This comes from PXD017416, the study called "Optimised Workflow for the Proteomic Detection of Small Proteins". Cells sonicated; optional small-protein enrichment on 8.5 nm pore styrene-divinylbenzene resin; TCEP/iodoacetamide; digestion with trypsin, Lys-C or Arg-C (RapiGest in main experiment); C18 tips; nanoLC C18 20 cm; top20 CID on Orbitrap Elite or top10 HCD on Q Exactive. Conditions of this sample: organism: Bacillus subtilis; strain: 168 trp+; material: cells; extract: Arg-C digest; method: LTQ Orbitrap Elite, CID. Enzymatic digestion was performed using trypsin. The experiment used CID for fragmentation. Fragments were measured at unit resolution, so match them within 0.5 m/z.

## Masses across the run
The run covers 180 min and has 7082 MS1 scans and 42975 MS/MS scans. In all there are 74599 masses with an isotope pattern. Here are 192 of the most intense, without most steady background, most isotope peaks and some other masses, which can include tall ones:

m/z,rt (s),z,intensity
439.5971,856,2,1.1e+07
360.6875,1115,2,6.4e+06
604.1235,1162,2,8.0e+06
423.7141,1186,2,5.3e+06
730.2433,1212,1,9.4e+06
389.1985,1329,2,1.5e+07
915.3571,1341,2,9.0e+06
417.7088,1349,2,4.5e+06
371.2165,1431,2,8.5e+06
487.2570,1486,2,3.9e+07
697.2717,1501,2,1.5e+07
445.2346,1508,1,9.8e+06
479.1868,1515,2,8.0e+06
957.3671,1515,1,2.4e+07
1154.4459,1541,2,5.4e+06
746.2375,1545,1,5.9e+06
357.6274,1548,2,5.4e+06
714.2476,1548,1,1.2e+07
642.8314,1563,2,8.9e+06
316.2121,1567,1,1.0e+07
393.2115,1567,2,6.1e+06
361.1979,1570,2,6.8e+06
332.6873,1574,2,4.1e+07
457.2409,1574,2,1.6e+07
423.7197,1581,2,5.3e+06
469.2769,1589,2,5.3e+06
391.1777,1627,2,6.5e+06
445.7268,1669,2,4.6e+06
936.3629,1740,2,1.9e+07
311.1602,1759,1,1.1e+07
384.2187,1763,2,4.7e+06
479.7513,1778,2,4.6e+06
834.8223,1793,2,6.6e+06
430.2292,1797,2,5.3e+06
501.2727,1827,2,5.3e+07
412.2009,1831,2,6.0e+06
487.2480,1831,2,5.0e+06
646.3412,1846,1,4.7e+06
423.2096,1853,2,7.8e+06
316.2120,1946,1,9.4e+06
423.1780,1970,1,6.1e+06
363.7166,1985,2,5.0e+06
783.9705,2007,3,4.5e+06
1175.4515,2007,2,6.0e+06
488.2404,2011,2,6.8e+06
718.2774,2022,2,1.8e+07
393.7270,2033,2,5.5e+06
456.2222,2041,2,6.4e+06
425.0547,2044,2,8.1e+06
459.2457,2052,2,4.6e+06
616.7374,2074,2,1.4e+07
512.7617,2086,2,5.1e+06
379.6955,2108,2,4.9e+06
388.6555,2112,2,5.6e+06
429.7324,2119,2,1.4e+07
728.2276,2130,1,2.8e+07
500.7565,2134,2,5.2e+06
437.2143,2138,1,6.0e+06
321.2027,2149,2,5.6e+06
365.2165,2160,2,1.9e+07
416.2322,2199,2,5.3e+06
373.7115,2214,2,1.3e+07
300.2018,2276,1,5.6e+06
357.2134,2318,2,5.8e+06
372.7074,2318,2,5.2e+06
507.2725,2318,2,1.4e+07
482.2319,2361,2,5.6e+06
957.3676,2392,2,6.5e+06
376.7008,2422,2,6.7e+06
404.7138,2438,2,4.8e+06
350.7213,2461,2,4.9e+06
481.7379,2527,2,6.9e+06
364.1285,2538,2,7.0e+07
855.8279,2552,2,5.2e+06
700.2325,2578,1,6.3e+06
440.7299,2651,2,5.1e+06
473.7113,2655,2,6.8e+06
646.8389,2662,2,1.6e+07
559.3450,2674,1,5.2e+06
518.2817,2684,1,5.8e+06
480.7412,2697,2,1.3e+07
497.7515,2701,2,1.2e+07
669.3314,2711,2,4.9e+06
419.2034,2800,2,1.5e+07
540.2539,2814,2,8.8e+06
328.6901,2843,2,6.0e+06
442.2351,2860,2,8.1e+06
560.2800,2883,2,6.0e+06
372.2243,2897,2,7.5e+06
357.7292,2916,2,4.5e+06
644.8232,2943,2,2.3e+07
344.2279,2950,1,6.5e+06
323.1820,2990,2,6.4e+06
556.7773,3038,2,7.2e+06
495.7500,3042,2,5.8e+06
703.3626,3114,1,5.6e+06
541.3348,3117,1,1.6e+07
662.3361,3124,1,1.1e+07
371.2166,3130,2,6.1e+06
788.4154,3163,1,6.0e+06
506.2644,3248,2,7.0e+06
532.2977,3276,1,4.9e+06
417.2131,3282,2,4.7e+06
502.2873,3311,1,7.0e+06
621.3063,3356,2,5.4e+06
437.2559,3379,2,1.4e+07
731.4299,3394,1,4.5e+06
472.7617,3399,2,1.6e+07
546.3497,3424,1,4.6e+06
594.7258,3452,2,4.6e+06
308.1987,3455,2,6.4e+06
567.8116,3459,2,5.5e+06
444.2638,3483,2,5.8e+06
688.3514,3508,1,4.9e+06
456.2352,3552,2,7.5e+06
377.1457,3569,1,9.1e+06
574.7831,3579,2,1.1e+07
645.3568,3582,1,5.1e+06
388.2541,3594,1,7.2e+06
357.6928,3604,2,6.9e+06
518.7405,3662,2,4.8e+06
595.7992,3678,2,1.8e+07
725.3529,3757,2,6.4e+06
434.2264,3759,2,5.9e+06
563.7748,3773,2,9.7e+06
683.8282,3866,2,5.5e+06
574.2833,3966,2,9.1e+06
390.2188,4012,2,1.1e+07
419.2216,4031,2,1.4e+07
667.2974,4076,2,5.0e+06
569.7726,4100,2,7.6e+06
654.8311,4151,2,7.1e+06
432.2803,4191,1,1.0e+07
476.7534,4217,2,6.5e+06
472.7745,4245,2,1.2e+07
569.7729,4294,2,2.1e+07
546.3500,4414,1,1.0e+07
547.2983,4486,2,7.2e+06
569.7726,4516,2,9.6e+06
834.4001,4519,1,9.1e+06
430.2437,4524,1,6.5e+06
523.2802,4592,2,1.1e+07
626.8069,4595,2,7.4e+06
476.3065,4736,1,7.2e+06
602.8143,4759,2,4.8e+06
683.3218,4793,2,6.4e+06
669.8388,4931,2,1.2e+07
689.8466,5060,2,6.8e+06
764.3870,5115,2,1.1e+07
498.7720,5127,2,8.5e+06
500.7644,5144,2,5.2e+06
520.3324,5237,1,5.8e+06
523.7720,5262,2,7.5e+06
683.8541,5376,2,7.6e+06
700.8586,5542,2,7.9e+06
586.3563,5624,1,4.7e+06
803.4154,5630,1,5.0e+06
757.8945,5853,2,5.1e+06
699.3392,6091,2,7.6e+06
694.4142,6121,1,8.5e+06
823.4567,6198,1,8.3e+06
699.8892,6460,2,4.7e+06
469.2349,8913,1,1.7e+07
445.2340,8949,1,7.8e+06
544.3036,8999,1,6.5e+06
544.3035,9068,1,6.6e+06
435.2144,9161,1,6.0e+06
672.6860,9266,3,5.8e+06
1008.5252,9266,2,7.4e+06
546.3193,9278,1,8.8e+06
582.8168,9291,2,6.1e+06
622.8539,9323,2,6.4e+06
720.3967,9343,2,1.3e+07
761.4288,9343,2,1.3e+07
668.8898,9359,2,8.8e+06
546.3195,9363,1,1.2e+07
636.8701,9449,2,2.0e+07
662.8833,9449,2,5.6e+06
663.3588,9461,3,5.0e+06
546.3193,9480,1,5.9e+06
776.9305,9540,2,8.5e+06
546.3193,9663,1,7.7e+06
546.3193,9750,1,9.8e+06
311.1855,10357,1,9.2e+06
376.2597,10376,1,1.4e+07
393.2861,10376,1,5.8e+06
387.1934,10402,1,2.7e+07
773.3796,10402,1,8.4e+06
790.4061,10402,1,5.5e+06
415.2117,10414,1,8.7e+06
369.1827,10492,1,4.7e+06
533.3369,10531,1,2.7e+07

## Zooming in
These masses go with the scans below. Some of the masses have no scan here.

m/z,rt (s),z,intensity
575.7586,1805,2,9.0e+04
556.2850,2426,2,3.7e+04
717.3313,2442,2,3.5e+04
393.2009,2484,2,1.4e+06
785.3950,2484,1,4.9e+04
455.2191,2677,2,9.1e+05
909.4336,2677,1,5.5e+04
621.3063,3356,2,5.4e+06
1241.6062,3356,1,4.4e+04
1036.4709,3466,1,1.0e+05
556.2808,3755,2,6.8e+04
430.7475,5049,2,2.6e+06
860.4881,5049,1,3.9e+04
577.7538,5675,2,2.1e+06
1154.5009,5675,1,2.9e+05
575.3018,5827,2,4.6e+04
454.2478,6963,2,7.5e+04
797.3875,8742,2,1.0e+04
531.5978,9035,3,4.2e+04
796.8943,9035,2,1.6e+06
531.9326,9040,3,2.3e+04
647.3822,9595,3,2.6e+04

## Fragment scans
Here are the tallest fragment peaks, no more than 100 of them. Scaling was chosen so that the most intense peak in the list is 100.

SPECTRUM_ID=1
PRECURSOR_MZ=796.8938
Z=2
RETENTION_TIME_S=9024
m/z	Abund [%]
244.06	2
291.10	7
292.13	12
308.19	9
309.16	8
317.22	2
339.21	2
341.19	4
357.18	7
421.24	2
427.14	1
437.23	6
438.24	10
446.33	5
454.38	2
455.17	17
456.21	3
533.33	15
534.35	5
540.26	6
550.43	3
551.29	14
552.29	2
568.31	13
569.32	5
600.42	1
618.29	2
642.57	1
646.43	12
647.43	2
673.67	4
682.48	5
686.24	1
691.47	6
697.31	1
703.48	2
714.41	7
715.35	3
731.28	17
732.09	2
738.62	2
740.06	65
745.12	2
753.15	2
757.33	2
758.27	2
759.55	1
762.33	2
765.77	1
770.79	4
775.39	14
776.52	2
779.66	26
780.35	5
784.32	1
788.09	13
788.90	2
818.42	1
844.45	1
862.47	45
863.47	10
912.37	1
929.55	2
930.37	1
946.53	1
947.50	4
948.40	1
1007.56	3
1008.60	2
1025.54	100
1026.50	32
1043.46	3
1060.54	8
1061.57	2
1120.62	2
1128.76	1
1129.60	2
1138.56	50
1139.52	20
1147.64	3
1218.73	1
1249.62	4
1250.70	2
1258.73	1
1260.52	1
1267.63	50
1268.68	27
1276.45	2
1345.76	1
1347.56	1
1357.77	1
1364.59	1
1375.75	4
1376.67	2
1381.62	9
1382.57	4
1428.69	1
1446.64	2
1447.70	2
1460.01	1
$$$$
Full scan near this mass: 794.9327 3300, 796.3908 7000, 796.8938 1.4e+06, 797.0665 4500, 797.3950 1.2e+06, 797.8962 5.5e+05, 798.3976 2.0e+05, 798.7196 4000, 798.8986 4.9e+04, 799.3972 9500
Potential peptides:
#1 NPNEIYSEISEVAK, probability 0.99
Identified fragments: 446.33: y4+; 533.33: y5+; 646.43: y6+; 775.39: y7+; 862.47: y8+; 1025.54: y9+; 1138.56: y10+; 1267.63: y11+; 1381.62: y12+; 691.47: y12++; 740.06: y13++; 455.17: b4+; 568.31: b5+; 731.28: b6+; 947.50: b8+; 1060.54: b9+; 1147.64: b10+; 1375.75: b12+; 1007.56: y9-H2O+; 1249.62: y11-H2O+; 682.48: y12-H2O++; 308.19: b3-H2O+; 437.23: b4-H2O+; 438.24: b4-NH3+; 551.29: b5-NH3+; 714.41: b6-NH3+; 1043.46: b9-NH3+; 1129.60: b10-H2O+; 540.26: a5+; 788.09: prec-H2O++; 456.21: b4+ M+1; 534.35: y5+ M+1; 552.29: b5-NH3+ M+1; 569.32: b5+ M+1; 647.43: y6+ M+1; 715.35: b6-NH3+ M+1; 732.09: b6+ M+1; 776.52: y7+ M+1; 863.47: y8+ M+1; 948.40: b8+ M+1; 1008.60: y9-H2O+ M+1; 1026.50: y9+ M+1; 1061.57: b9+ M+1; 1139.52: y10+ M+1; 1268.68: y11+ M+1; 1376.67: b12+ M+1; 1382.57: y12+ M+1

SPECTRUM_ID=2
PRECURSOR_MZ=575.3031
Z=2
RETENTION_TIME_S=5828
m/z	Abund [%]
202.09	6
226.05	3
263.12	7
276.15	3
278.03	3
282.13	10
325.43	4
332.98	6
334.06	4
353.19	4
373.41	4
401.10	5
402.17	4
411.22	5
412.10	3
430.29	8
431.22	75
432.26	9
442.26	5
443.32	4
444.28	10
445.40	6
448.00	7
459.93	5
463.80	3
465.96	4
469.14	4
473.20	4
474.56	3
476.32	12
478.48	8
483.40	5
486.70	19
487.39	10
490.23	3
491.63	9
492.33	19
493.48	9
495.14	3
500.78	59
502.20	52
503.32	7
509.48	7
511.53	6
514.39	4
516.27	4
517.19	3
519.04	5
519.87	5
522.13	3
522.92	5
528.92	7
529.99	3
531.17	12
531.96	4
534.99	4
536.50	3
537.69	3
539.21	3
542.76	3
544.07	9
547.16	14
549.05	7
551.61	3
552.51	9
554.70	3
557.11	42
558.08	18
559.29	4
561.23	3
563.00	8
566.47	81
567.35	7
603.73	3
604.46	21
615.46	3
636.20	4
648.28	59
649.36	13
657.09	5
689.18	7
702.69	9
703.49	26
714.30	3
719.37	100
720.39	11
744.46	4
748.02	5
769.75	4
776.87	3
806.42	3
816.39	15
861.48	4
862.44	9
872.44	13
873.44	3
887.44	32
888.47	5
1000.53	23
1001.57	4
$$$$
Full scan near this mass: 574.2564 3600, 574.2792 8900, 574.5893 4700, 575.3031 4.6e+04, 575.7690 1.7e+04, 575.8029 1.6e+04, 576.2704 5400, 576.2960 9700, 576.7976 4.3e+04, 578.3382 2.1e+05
Potential peptides:
#1 YNKEIAPALM, probability 0.99
Identified fragments: 263.12: y2+; 431.22: y4+; 502.20: y5+; 744.46: y7+; 872.44: y8+; 278.03: b2+; 648.28: b5+; 719.37: b6+; 816.39: b7+; 887.44: b8+; 444.28: b8++; 1000.53: b9+; 500.78: b9++; 566.47: prec-H2O++; 432.26: y4+ M+1; 503.32: y5+ M+1; 649.36: b5+ M+1; 720.39: b6+ M+1; 873.44: y8+ M+1; 888.47: b8+ M+1; 1001.57: b9+ M+1

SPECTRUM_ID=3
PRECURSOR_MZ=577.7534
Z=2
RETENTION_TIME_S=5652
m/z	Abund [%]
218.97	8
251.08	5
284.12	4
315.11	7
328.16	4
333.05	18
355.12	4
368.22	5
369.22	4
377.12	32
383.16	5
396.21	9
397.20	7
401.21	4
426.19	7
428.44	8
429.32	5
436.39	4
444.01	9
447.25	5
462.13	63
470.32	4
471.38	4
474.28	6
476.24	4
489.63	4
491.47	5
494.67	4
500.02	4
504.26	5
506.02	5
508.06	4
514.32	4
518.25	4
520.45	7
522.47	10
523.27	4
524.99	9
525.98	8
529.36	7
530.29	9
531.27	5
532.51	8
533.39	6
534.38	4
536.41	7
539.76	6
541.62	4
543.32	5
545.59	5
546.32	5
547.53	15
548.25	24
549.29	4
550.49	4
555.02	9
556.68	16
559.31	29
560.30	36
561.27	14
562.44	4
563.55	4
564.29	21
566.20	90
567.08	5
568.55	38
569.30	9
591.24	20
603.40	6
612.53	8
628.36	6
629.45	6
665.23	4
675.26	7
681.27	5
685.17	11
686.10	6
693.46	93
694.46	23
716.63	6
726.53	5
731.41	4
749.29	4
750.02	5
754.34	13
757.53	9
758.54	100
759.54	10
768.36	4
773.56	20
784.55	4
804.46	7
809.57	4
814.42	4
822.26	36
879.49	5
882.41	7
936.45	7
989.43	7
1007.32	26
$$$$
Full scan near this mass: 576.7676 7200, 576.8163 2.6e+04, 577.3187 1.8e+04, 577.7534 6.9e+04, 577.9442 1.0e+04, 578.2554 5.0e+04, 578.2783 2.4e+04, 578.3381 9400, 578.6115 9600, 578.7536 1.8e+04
Potential peptides:
#1 LTWYEEGGAE, probability 0.99
Identified fragments: 218.97: y2+; 333.05: y4+; 462.13: y5+; 591.24: y6+; 754.34: y7+; 401.21: b3+; 564.29: b4+; 693.46: b5+; 822.26: b6+; 879.49: b7+; 936.45: b8+; 1007.32: b9+; 315.11: y4-H2O+; 383.16: b3-H2O+; 546.32: b4-H2O+; 675.26: b5-H2O+; 989.43: b9-H2O+; 568.55: prec-H2O++; 694.46: b5+ M+1

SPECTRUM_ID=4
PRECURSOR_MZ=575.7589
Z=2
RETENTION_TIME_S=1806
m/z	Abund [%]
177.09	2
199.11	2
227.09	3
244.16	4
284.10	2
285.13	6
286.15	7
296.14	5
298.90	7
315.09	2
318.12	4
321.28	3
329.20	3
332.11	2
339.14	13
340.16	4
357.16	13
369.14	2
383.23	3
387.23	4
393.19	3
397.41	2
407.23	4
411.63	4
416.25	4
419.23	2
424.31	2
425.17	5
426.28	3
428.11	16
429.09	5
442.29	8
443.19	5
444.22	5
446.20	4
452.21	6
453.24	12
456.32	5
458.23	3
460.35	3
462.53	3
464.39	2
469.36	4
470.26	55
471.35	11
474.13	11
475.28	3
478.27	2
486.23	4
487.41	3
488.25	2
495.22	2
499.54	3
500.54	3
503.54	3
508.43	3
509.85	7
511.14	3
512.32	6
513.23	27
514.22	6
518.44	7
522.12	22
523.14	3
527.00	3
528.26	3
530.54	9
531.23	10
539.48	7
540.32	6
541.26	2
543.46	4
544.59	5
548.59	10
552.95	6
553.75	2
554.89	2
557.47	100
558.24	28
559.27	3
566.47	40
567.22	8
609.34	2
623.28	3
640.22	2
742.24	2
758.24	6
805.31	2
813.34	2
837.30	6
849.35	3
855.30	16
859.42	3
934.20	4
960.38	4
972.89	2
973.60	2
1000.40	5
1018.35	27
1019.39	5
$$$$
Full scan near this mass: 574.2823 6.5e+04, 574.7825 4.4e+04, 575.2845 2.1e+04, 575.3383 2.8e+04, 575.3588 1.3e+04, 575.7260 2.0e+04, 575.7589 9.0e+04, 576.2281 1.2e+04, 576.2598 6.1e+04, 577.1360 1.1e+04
Potential peptides:
#1 ETAPETETTTA, probability 0.80
#2 anything else, probability 0.20
Identified fragments: 393.19: y4+; 522.12: y5+; 623.28: y6+; 849.35: y8+; 528.26: b5+; 758.24: b7+; 859.42: b8+; 960.38: b9+; 284.10: b3-H2O+; 566.47: prec-H2O++; 523.14: y5+ M+1

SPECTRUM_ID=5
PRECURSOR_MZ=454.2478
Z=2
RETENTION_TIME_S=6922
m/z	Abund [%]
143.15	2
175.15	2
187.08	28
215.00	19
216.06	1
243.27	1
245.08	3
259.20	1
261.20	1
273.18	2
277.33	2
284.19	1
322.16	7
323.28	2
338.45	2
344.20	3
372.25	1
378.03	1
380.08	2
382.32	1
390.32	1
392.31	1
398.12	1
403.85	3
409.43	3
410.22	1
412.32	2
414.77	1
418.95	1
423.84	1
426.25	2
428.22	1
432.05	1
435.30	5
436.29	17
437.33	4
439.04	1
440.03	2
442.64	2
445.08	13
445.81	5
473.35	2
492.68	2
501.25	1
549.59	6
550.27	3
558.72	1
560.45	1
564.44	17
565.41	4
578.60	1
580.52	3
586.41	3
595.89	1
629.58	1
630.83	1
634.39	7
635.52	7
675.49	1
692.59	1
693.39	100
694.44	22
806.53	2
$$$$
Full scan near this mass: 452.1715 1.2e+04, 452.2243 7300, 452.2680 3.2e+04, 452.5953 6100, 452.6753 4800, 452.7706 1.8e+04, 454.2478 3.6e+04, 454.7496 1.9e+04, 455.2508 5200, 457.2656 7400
Potential peptides:
#1 TLEELFR, probability 0.99
Identified fragments: 322.16: y2+; 435.30: y3+; 564.44: y4+; 693.39: y5+; 403.85: y6++; 215.00: b2+; 344.20: b3+; 473.35: b4+; 586.41: b5+; 187.08: a2+; 445.08: prec-H2O++; 565.41: y4+ M+1; 694.44: y5+ M+1

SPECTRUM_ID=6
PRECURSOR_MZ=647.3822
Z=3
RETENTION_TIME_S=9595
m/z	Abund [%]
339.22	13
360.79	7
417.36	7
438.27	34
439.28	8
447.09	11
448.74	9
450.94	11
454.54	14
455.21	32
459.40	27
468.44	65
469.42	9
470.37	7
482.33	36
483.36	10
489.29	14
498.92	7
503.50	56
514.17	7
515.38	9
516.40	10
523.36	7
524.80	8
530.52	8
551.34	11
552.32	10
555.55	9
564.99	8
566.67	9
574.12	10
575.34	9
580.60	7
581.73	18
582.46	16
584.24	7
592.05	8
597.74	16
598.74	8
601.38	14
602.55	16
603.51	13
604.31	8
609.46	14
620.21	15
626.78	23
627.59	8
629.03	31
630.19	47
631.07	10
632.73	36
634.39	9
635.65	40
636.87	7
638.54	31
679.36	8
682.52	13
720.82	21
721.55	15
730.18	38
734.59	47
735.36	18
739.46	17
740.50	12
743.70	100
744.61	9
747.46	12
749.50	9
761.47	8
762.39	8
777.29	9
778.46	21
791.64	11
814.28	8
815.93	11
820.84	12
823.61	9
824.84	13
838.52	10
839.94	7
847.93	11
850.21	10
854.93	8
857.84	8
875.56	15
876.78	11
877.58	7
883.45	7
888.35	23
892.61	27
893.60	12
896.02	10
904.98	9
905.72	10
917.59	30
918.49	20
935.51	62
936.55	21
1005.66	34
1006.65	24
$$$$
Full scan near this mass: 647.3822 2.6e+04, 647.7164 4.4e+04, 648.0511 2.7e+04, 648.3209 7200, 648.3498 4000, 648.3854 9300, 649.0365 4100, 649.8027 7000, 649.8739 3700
Potential peptides:
#1 VGNALPLINIPVGTVVHNI, probability 0.99
Identified fragments: 482.33: y4+; 739.46: y7+; 838.52: y8+; 935.51: y9+; 468.44: y9++; 524.80: y10++; 638.54: y12++; 743.70: y14++; 455.21: b5+; 778.46: b8+; 1005.66: b10+; 503.50: b10++; 601.38: b12++; 630.19: b13++; 730.18: b15++; 761.47: b8-NH3+; 892.61: b9+ or y17++; 483.36: y4+ M+1; 936.55: y9+ M+1; 1006.65: b10+ M+1

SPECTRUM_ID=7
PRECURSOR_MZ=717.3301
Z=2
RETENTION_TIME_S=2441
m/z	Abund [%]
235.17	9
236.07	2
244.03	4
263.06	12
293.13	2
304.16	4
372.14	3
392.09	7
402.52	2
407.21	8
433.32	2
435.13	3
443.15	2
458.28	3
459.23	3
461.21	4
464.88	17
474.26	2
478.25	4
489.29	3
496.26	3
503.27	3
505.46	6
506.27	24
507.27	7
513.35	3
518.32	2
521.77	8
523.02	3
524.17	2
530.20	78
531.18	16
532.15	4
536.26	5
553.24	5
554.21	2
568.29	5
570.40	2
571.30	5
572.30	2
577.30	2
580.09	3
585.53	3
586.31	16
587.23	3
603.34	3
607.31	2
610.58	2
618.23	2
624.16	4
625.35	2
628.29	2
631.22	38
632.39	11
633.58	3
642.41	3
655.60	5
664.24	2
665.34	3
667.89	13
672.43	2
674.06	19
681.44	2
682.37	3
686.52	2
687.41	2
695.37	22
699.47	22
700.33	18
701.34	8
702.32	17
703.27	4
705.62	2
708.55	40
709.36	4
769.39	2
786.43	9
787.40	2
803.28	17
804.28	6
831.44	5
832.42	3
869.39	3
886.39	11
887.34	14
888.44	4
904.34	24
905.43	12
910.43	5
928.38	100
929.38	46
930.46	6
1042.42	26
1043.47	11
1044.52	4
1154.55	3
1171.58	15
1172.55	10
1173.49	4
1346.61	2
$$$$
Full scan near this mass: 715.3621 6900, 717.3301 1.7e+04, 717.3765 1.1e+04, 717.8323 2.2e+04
Potential peptides:
#1 VYENPEATPEER, probability 0.99
Identified fragments: 304.16: y2+; 530.20: y4+; 631.22: y5+; 702.32: y6+; 928.38: y8+; 464.88: y8++; 1042.42: y9+; 521.77: y9++; 1171.58: y10+; 667.89: y11++; 263.06: b2+; 392.09: b3+; 506.27: b4+; 603.34: b5+; 803.28: b7+; 904.34: b8+; 407.21: y7-H2O++; 910.43: y8-H2O+; 489.29: b4-NH3+; 886.39: b8-H2O+; 887.34: b8-NH3+; 235.17: a2+; 478.25: a4+; 586.31: y10++ or b5-NH3+; 708.55: prec-H2O++; 507.27: b4+ M+1; 531.18: y4+ M+1; 632.39: y5+ M+1; 703.27: y6+ M+1; 804.28: b7+ M+1; 888.44: b8-NH3+ M+1; 905.43: b8+ M+1; 929.38: y8+ M+1; 1043.47: y9+ M+1; 1172.55: y10+ M+1

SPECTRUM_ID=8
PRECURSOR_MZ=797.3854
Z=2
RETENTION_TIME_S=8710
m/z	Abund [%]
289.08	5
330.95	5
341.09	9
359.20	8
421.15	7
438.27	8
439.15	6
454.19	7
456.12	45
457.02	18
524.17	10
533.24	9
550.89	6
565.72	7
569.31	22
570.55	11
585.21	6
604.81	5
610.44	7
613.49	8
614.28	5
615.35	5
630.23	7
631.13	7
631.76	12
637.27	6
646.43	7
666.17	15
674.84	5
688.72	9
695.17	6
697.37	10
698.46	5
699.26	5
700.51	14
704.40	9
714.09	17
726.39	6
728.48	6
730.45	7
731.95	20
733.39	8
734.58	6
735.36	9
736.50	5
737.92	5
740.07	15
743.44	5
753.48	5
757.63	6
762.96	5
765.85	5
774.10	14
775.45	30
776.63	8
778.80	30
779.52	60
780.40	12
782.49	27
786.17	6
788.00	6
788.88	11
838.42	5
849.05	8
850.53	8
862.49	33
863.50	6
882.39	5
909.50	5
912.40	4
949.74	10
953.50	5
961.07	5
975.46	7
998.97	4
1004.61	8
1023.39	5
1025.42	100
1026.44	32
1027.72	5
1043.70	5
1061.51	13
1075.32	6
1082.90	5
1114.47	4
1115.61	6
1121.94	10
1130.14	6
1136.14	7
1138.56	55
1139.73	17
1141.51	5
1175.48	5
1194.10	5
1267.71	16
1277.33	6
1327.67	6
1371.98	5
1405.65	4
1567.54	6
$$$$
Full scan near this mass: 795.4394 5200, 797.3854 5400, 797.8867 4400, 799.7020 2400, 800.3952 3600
Against scan 1, the neutral mass is about 0.98 Da heavier. Shared peaks include that scan's y5+, y6+, y7+, y8+, y9+, y10+, y11+ and y13++.
Potential peptides:
#1 N[Deamidated]PNEIYSEISEVAK, probability 0.90
#2 NPN[Deamidated]EIYSEISEVAK, probability 0.10
Too few site-determining ions to place the modification firmly.
Identified fragments, taking the likeliest candidate: 533.24: y5+; 646.43: y6+; 775.45: y7+; 862.49: y8+; 1025.42: y9+; 1138.56: y10+; 1267.71: y11+; 740.07: y13++; 456.12: b4+; 569.31: b5+; 1061.51: b9+; 438.27: b4-H2O+; 704.40: a6+; 457.02: b4+ M+1; 776.63: y7+ M+1; 863.50: y8+ M+1; 1026.44: y9+ M+1; 1139.73: y10+ M+1

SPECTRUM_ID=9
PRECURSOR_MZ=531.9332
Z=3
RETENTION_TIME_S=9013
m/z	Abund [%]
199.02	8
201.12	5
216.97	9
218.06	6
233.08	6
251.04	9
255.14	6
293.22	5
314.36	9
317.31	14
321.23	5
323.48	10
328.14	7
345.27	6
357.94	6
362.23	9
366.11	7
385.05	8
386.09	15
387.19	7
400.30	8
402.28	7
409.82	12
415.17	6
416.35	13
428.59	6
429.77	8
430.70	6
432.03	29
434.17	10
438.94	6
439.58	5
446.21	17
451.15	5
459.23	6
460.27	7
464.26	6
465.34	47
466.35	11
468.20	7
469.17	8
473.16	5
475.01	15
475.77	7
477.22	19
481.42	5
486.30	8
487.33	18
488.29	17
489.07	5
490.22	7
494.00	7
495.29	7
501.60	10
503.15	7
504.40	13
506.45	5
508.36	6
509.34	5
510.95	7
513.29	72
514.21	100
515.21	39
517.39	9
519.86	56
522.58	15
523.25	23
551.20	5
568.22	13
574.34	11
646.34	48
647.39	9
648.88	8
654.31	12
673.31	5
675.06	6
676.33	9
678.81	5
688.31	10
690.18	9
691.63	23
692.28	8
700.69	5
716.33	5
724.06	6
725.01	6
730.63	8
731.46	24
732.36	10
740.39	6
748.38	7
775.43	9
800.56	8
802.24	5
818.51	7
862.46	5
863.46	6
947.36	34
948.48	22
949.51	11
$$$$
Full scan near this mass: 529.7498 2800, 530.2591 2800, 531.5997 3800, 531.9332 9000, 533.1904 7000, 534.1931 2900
Potential peptides:
#1 NPNEIYSEISEVAK as its M+1 isotope, probability 0.99
Identified fragments: 317.31: y3+; 446.21: y4+; 646.34: y6+; 775.43: y7+; 862.46: y8+; 432.03: y8++; 513.29: y9++; 691.63: y12++; 568.22: b5+; 409.82: b7++; 947.36: b8+; 574.34: b10++; 688.31: b12++; 201.12: y2-NH3+; 551.20: b5-NH3+; 465.34: b8-H2O++; 647.39: y6+ M+1; 948.48: b8+ M+1

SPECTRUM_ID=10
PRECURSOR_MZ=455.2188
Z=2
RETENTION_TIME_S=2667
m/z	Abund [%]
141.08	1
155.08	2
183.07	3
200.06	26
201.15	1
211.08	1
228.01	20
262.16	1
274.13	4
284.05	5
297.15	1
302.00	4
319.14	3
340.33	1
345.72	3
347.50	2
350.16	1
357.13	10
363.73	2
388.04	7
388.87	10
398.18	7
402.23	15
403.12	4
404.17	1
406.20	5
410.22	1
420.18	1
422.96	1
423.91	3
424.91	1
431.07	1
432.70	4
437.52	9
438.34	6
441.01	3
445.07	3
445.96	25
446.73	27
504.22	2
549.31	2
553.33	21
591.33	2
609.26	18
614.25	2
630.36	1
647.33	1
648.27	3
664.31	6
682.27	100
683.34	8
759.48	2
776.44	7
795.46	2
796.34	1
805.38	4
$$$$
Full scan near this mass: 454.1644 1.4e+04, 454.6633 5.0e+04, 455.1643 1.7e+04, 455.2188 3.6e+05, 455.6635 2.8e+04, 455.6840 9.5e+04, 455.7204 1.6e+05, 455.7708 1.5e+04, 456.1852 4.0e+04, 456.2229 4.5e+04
Potential peptides:
#1 NIEFSGKD, probability 0.99
Identified fragments: 319.14: y3+; 406.20: y4+; 553.33: y5+; 682.27: y6+; 398.18: y7++; 228.01: b2+; 357.13: b3+; 591.33: b5+; 648.27: b6+; 776.44: b7+; 388.87: b7++; 664.31: y6-H2O+; 200.06: a2+; 445.96: prec-H2O++; 683.34: y6+ M+1

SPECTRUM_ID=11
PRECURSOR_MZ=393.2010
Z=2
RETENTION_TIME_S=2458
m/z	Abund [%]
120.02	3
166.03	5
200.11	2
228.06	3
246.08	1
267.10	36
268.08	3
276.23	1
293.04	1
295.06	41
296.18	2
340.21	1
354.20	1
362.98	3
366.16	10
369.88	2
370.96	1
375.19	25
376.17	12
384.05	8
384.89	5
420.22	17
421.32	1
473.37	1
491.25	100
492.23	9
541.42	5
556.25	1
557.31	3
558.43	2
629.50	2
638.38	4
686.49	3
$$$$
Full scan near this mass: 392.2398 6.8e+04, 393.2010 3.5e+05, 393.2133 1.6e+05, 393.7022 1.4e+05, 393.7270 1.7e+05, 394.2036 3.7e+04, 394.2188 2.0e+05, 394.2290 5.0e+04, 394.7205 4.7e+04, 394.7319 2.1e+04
Potential peptides:
#1 FFAGSTR, probability 0.99
Identified fragments: 420.22: y4+; 491.25: y5+; 638.38: y6+; 295.06: b2+; 366.16: b3+; 267.10: a2+; 384.05: prec-H2O++; 421.32: y4+ M+1

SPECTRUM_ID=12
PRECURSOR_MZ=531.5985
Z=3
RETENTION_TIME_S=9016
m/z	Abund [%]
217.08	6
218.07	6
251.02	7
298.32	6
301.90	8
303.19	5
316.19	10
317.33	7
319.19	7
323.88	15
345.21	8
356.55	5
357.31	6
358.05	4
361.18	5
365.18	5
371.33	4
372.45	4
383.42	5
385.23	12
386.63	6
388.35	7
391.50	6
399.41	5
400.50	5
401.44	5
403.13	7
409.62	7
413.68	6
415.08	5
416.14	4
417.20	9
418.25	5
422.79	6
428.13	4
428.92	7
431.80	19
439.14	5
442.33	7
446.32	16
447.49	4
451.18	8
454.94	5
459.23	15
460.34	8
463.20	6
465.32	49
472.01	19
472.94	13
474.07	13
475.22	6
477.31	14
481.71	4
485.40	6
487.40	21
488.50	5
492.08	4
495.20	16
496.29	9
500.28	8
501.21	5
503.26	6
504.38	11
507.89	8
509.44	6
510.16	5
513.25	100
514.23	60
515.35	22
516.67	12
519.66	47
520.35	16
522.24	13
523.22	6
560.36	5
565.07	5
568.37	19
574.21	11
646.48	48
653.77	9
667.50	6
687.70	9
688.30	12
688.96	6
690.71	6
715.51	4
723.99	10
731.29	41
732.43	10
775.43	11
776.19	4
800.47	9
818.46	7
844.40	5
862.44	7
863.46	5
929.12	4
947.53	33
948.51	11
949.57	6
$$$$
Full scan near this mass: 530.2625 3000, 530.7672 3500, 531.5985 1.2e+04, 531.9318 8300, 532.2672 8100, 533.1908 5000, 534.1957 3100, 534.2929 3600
Same neutral mass as scan 1, in a different charge state and at about the same time. Recurring here: scan 1's b5+, b6+, b8+, y4+, y6+, y7+ and y8+.
Potential peptides:
#1 NPNEIYSEISEVAK, probability 0.99
Identified fragments: 446.32: y4+; 646.48: y6+; 323.88: y6++; 775.43: y7+; 862.44: y8+; 431.80: y8++; 513.25: y9++; 568.37: b5+; 731.29: b6+; 818.46: b7+; 947.53: b8+; 574.21: b10++; 688.30: b12++; 723.99: b13++; 800.47: b7-H2O+; 465.32: b8-H2O++; 447.49: y4+ M+1; 732.43: b6+ M+1; 863.46: y8+ M+1; 948.51: b8+ M+1

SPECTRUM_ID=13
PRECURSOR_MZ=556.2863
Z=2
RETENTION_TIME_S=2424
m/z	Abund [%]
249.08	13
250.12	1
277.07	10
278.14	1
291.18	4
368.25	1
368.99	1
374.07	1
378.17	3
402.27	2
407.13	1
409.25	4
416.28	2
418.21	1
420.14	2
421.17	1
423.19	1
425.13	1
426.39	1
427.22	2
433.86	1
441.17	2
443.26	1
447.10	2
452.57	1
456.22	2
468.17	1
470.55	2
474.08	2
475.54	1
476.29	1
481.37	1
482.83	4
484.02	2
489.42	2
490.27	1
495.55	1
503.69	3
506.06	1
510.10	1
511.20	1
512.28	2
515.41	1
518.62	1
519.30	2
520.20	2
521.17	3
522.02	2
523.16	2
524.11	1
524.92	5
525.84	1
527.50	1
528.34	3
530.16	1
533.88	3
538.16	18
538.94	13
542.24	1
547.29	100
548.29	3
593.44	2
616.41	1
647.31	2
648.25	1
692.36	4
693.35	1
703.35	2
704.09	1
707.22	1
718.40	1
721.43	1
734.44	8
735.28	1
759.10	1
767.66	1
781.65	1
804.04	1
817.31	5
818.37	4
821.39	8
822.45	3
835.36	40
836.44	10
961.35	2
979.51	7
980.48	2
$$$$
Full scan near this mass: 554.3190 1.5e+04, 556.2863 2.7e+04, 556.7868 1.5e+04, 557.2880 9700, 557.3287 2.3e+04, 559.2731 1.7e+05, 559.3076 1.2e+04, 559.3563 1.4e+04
Potential peptides:
#1 YLTSKVEGTN, probability 0.99
Identified fragments: 291.18: y3+; 420.14: y4+; 519.30: y5+; 647.31: y6+; 734.44: y7+; 835.36: y8+; 277.07: b2+; 378.17: b3+; 692.36: b6+; 821.39: b7+; 979.51: b9+; 817.31: y8-H2O+; 249.08: a2+; 547.29: prec-H2O++; 648.25: y6+ M+1; 693.35: b6+ M+1; 735.28: y7+ M+1; 822.45: b7+ M+1; 836.44: y8+ M+1; 980.48: b9+ M+1

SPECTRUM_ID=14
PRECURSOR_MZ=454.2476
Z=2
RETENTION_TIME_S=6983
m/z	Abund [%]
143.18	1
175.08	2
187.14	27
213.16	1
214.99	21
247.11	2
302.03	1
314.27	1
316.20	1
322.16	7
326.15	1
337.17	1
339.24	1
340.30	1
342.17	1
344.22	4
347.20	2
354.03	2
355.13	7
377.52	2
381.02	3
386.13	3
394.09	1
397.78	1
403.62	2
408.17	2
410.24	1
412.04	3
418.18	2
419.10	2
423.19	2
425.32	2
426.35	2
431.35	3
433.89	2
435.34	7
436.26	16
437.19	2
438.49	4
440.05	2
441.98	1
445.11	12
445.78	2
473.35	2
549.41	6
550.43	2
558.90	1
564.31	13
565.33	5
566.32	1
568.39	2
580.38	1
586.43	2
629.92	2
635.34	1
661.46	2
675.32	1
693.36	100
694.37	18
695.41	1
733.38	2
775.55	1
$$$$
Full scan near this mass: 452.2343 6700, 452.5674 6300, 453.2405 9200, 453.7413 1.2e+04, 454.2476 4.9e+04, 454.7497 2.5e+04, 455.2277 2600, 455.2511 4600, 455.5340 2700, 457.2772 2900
The same precursor as scan 5. The peaks in common include scan 5's b2+, b3+, b4+, b5+, y2+, y3+, y4+ and y5+.
Potential peptides:
#1 TLEELFR, probability 0.99
Identified fragments: 322.16: y2+; 435.34: y3+; 564.31: y4+; 693.36: y5+; 347.20: y5++; 214.99: b2+; 344.22: b3+; 473.35: b4+; 586.43: b5+; 568.39: b5-H2O+; 187.14: a2+; 445.11: prec-H2O++; 565.33: y4+ M+1; 694.37: y5+ M+1

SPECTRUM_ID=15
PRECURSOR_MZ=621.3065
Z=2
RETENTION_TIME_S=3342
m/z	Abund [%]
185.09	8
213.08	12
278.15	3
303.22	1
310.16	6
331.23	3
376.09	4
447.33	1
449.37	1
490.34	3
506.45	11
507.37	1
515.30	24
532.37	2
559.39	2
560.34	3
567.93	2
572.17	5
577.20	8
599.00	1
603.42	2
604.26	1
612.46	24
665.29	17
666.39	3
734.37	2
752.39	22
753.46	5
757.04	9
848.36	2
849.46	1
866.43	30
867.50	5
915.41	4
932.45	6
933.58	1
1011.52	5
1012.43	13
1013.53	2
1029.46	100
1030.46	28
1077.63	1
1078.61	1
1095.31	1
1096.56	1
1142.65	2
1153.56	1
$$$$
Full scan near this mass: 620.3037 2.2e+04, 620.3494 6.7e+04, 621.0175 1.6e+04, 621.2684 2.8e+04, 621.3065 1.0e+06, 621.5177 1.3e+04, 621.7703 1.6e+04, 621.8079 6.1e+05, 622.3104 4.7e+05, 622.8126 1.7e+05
Potential peptides:
#1 VIYNSPEEYK, probability 0.99
Identified fragments: 310.16: y2+; 665.29: y5+; 752.39: y6+; 866.43: y7+; 1029.46: y8+; 515.30: y8++; 1142.65: y9+; 213.08: b2+; 376.09: b3+; 490.34: b4+; 577.20: b5+; 932.45: b8+; 734.37: y6-H2O+; 848.36: y7-H2O+; 1011.52: y8-H2O+; 1012.43: y8-NH3+; 506.45: y8-H2O++; 560.34: b5-NH3+; 915.41: b8-NH3+; 185.09: a2+; 612.46: prec-H2O++; 666.39: y5+ M+1; 753.46: y6+ M+1; 867.50: y7+ M+1; 933.58: b8+ M+1; 1013.53: y8-NH3+ M+1; 1030.46: y8+ M+1

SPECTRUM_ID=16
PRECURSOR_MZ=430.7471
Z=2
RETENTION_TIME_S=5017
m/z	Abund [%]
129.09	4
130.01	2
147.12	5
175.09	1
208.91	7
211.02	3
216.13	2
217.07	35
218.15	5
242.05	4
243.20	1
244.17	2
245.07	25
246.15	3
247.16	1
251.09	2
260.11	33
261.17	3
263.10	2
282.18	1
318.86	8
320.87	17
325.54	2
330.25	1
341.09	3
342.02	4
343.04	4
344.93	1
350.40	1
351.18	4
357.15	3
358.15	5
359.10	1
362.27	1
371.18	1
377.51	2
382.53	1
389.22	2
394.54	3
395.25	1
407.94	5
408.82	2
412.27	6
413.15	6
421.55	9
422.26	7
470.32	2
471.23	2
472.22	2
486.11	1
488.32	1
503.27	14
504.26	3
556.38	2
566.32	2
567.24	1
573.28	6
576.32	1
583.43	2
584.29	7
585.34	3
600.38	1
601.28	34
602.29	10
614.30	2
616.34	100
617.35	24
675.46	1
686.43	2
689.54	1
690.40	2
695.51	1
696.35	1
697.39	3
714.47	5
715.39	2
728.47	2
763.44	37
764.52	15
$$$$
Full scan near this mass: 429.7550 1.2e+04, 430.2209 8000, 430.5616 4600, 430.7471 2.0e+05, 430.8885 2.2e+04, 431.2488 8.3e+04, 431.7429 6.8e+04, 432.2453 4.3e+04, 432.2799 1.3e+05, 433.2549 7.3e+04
Potential peptides:
#1 PFINELK, probability 0.99
Identified fragments: 147.12: y1+; 260.11: y2+; 503.27: y4+; 616.34: y5+; 763.44: y6+; 245.07: b2+; 358.15: b3+; 601.28: b5+; 714.47: b6+; 129.09: y1-H2O+; 584.29: b5-NH3+; 697.39: b6-NH3+; 217.07: a2+; 573.28: a5+; 421.55: prec-H2O++; 359.10: b3+ M+1; 504.26: y4+ M+1; 585.34: b5-NH3+ M+1; 602.29: b5+ M+1; 617.35: y5+ M+1; 715.39: b6+ M+1; 764.52: y6+ M+1

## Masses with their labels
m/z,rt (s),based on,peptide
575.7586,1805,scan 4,ETAPETETTTA (uncertain)
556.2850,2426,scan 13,YLTSKVEGTN
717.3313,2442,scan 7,VYENPEATPEER
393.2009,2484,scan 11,FFAGSTR
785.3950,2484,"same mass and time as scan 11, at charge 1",FFAGSTR
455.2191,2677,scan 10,NIEFSGKD
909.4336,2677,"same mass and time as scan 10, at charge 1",NIEFSGKD
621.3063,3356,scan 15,VIYNSPEEYK
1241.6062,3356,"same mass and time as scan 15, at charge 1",VIYNSPEEYK
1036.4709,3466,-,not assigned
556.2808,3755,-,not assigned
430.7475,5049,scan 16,PFINELK
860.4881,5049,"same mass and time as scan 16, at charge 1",PFINELK
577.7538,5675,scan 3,LTWYEEGGAE
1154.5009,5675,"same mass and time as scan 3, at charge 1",LTWYEEGGAE
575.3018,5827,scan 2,YNKEIAPALM
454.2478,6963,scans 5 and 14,TLEELFR
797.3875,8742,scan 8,N[Deamidated]PNEIYSEISEVAK (site uncertain)
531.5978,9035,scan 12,NPNEIYSEISEVAK
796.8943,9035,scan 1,NPNEIYSEISEVAK
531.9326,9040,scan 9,NPNEIYSEISEVAK as its M+1 isotope
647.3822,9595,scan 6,VGNALPLINIPVGTVVHNI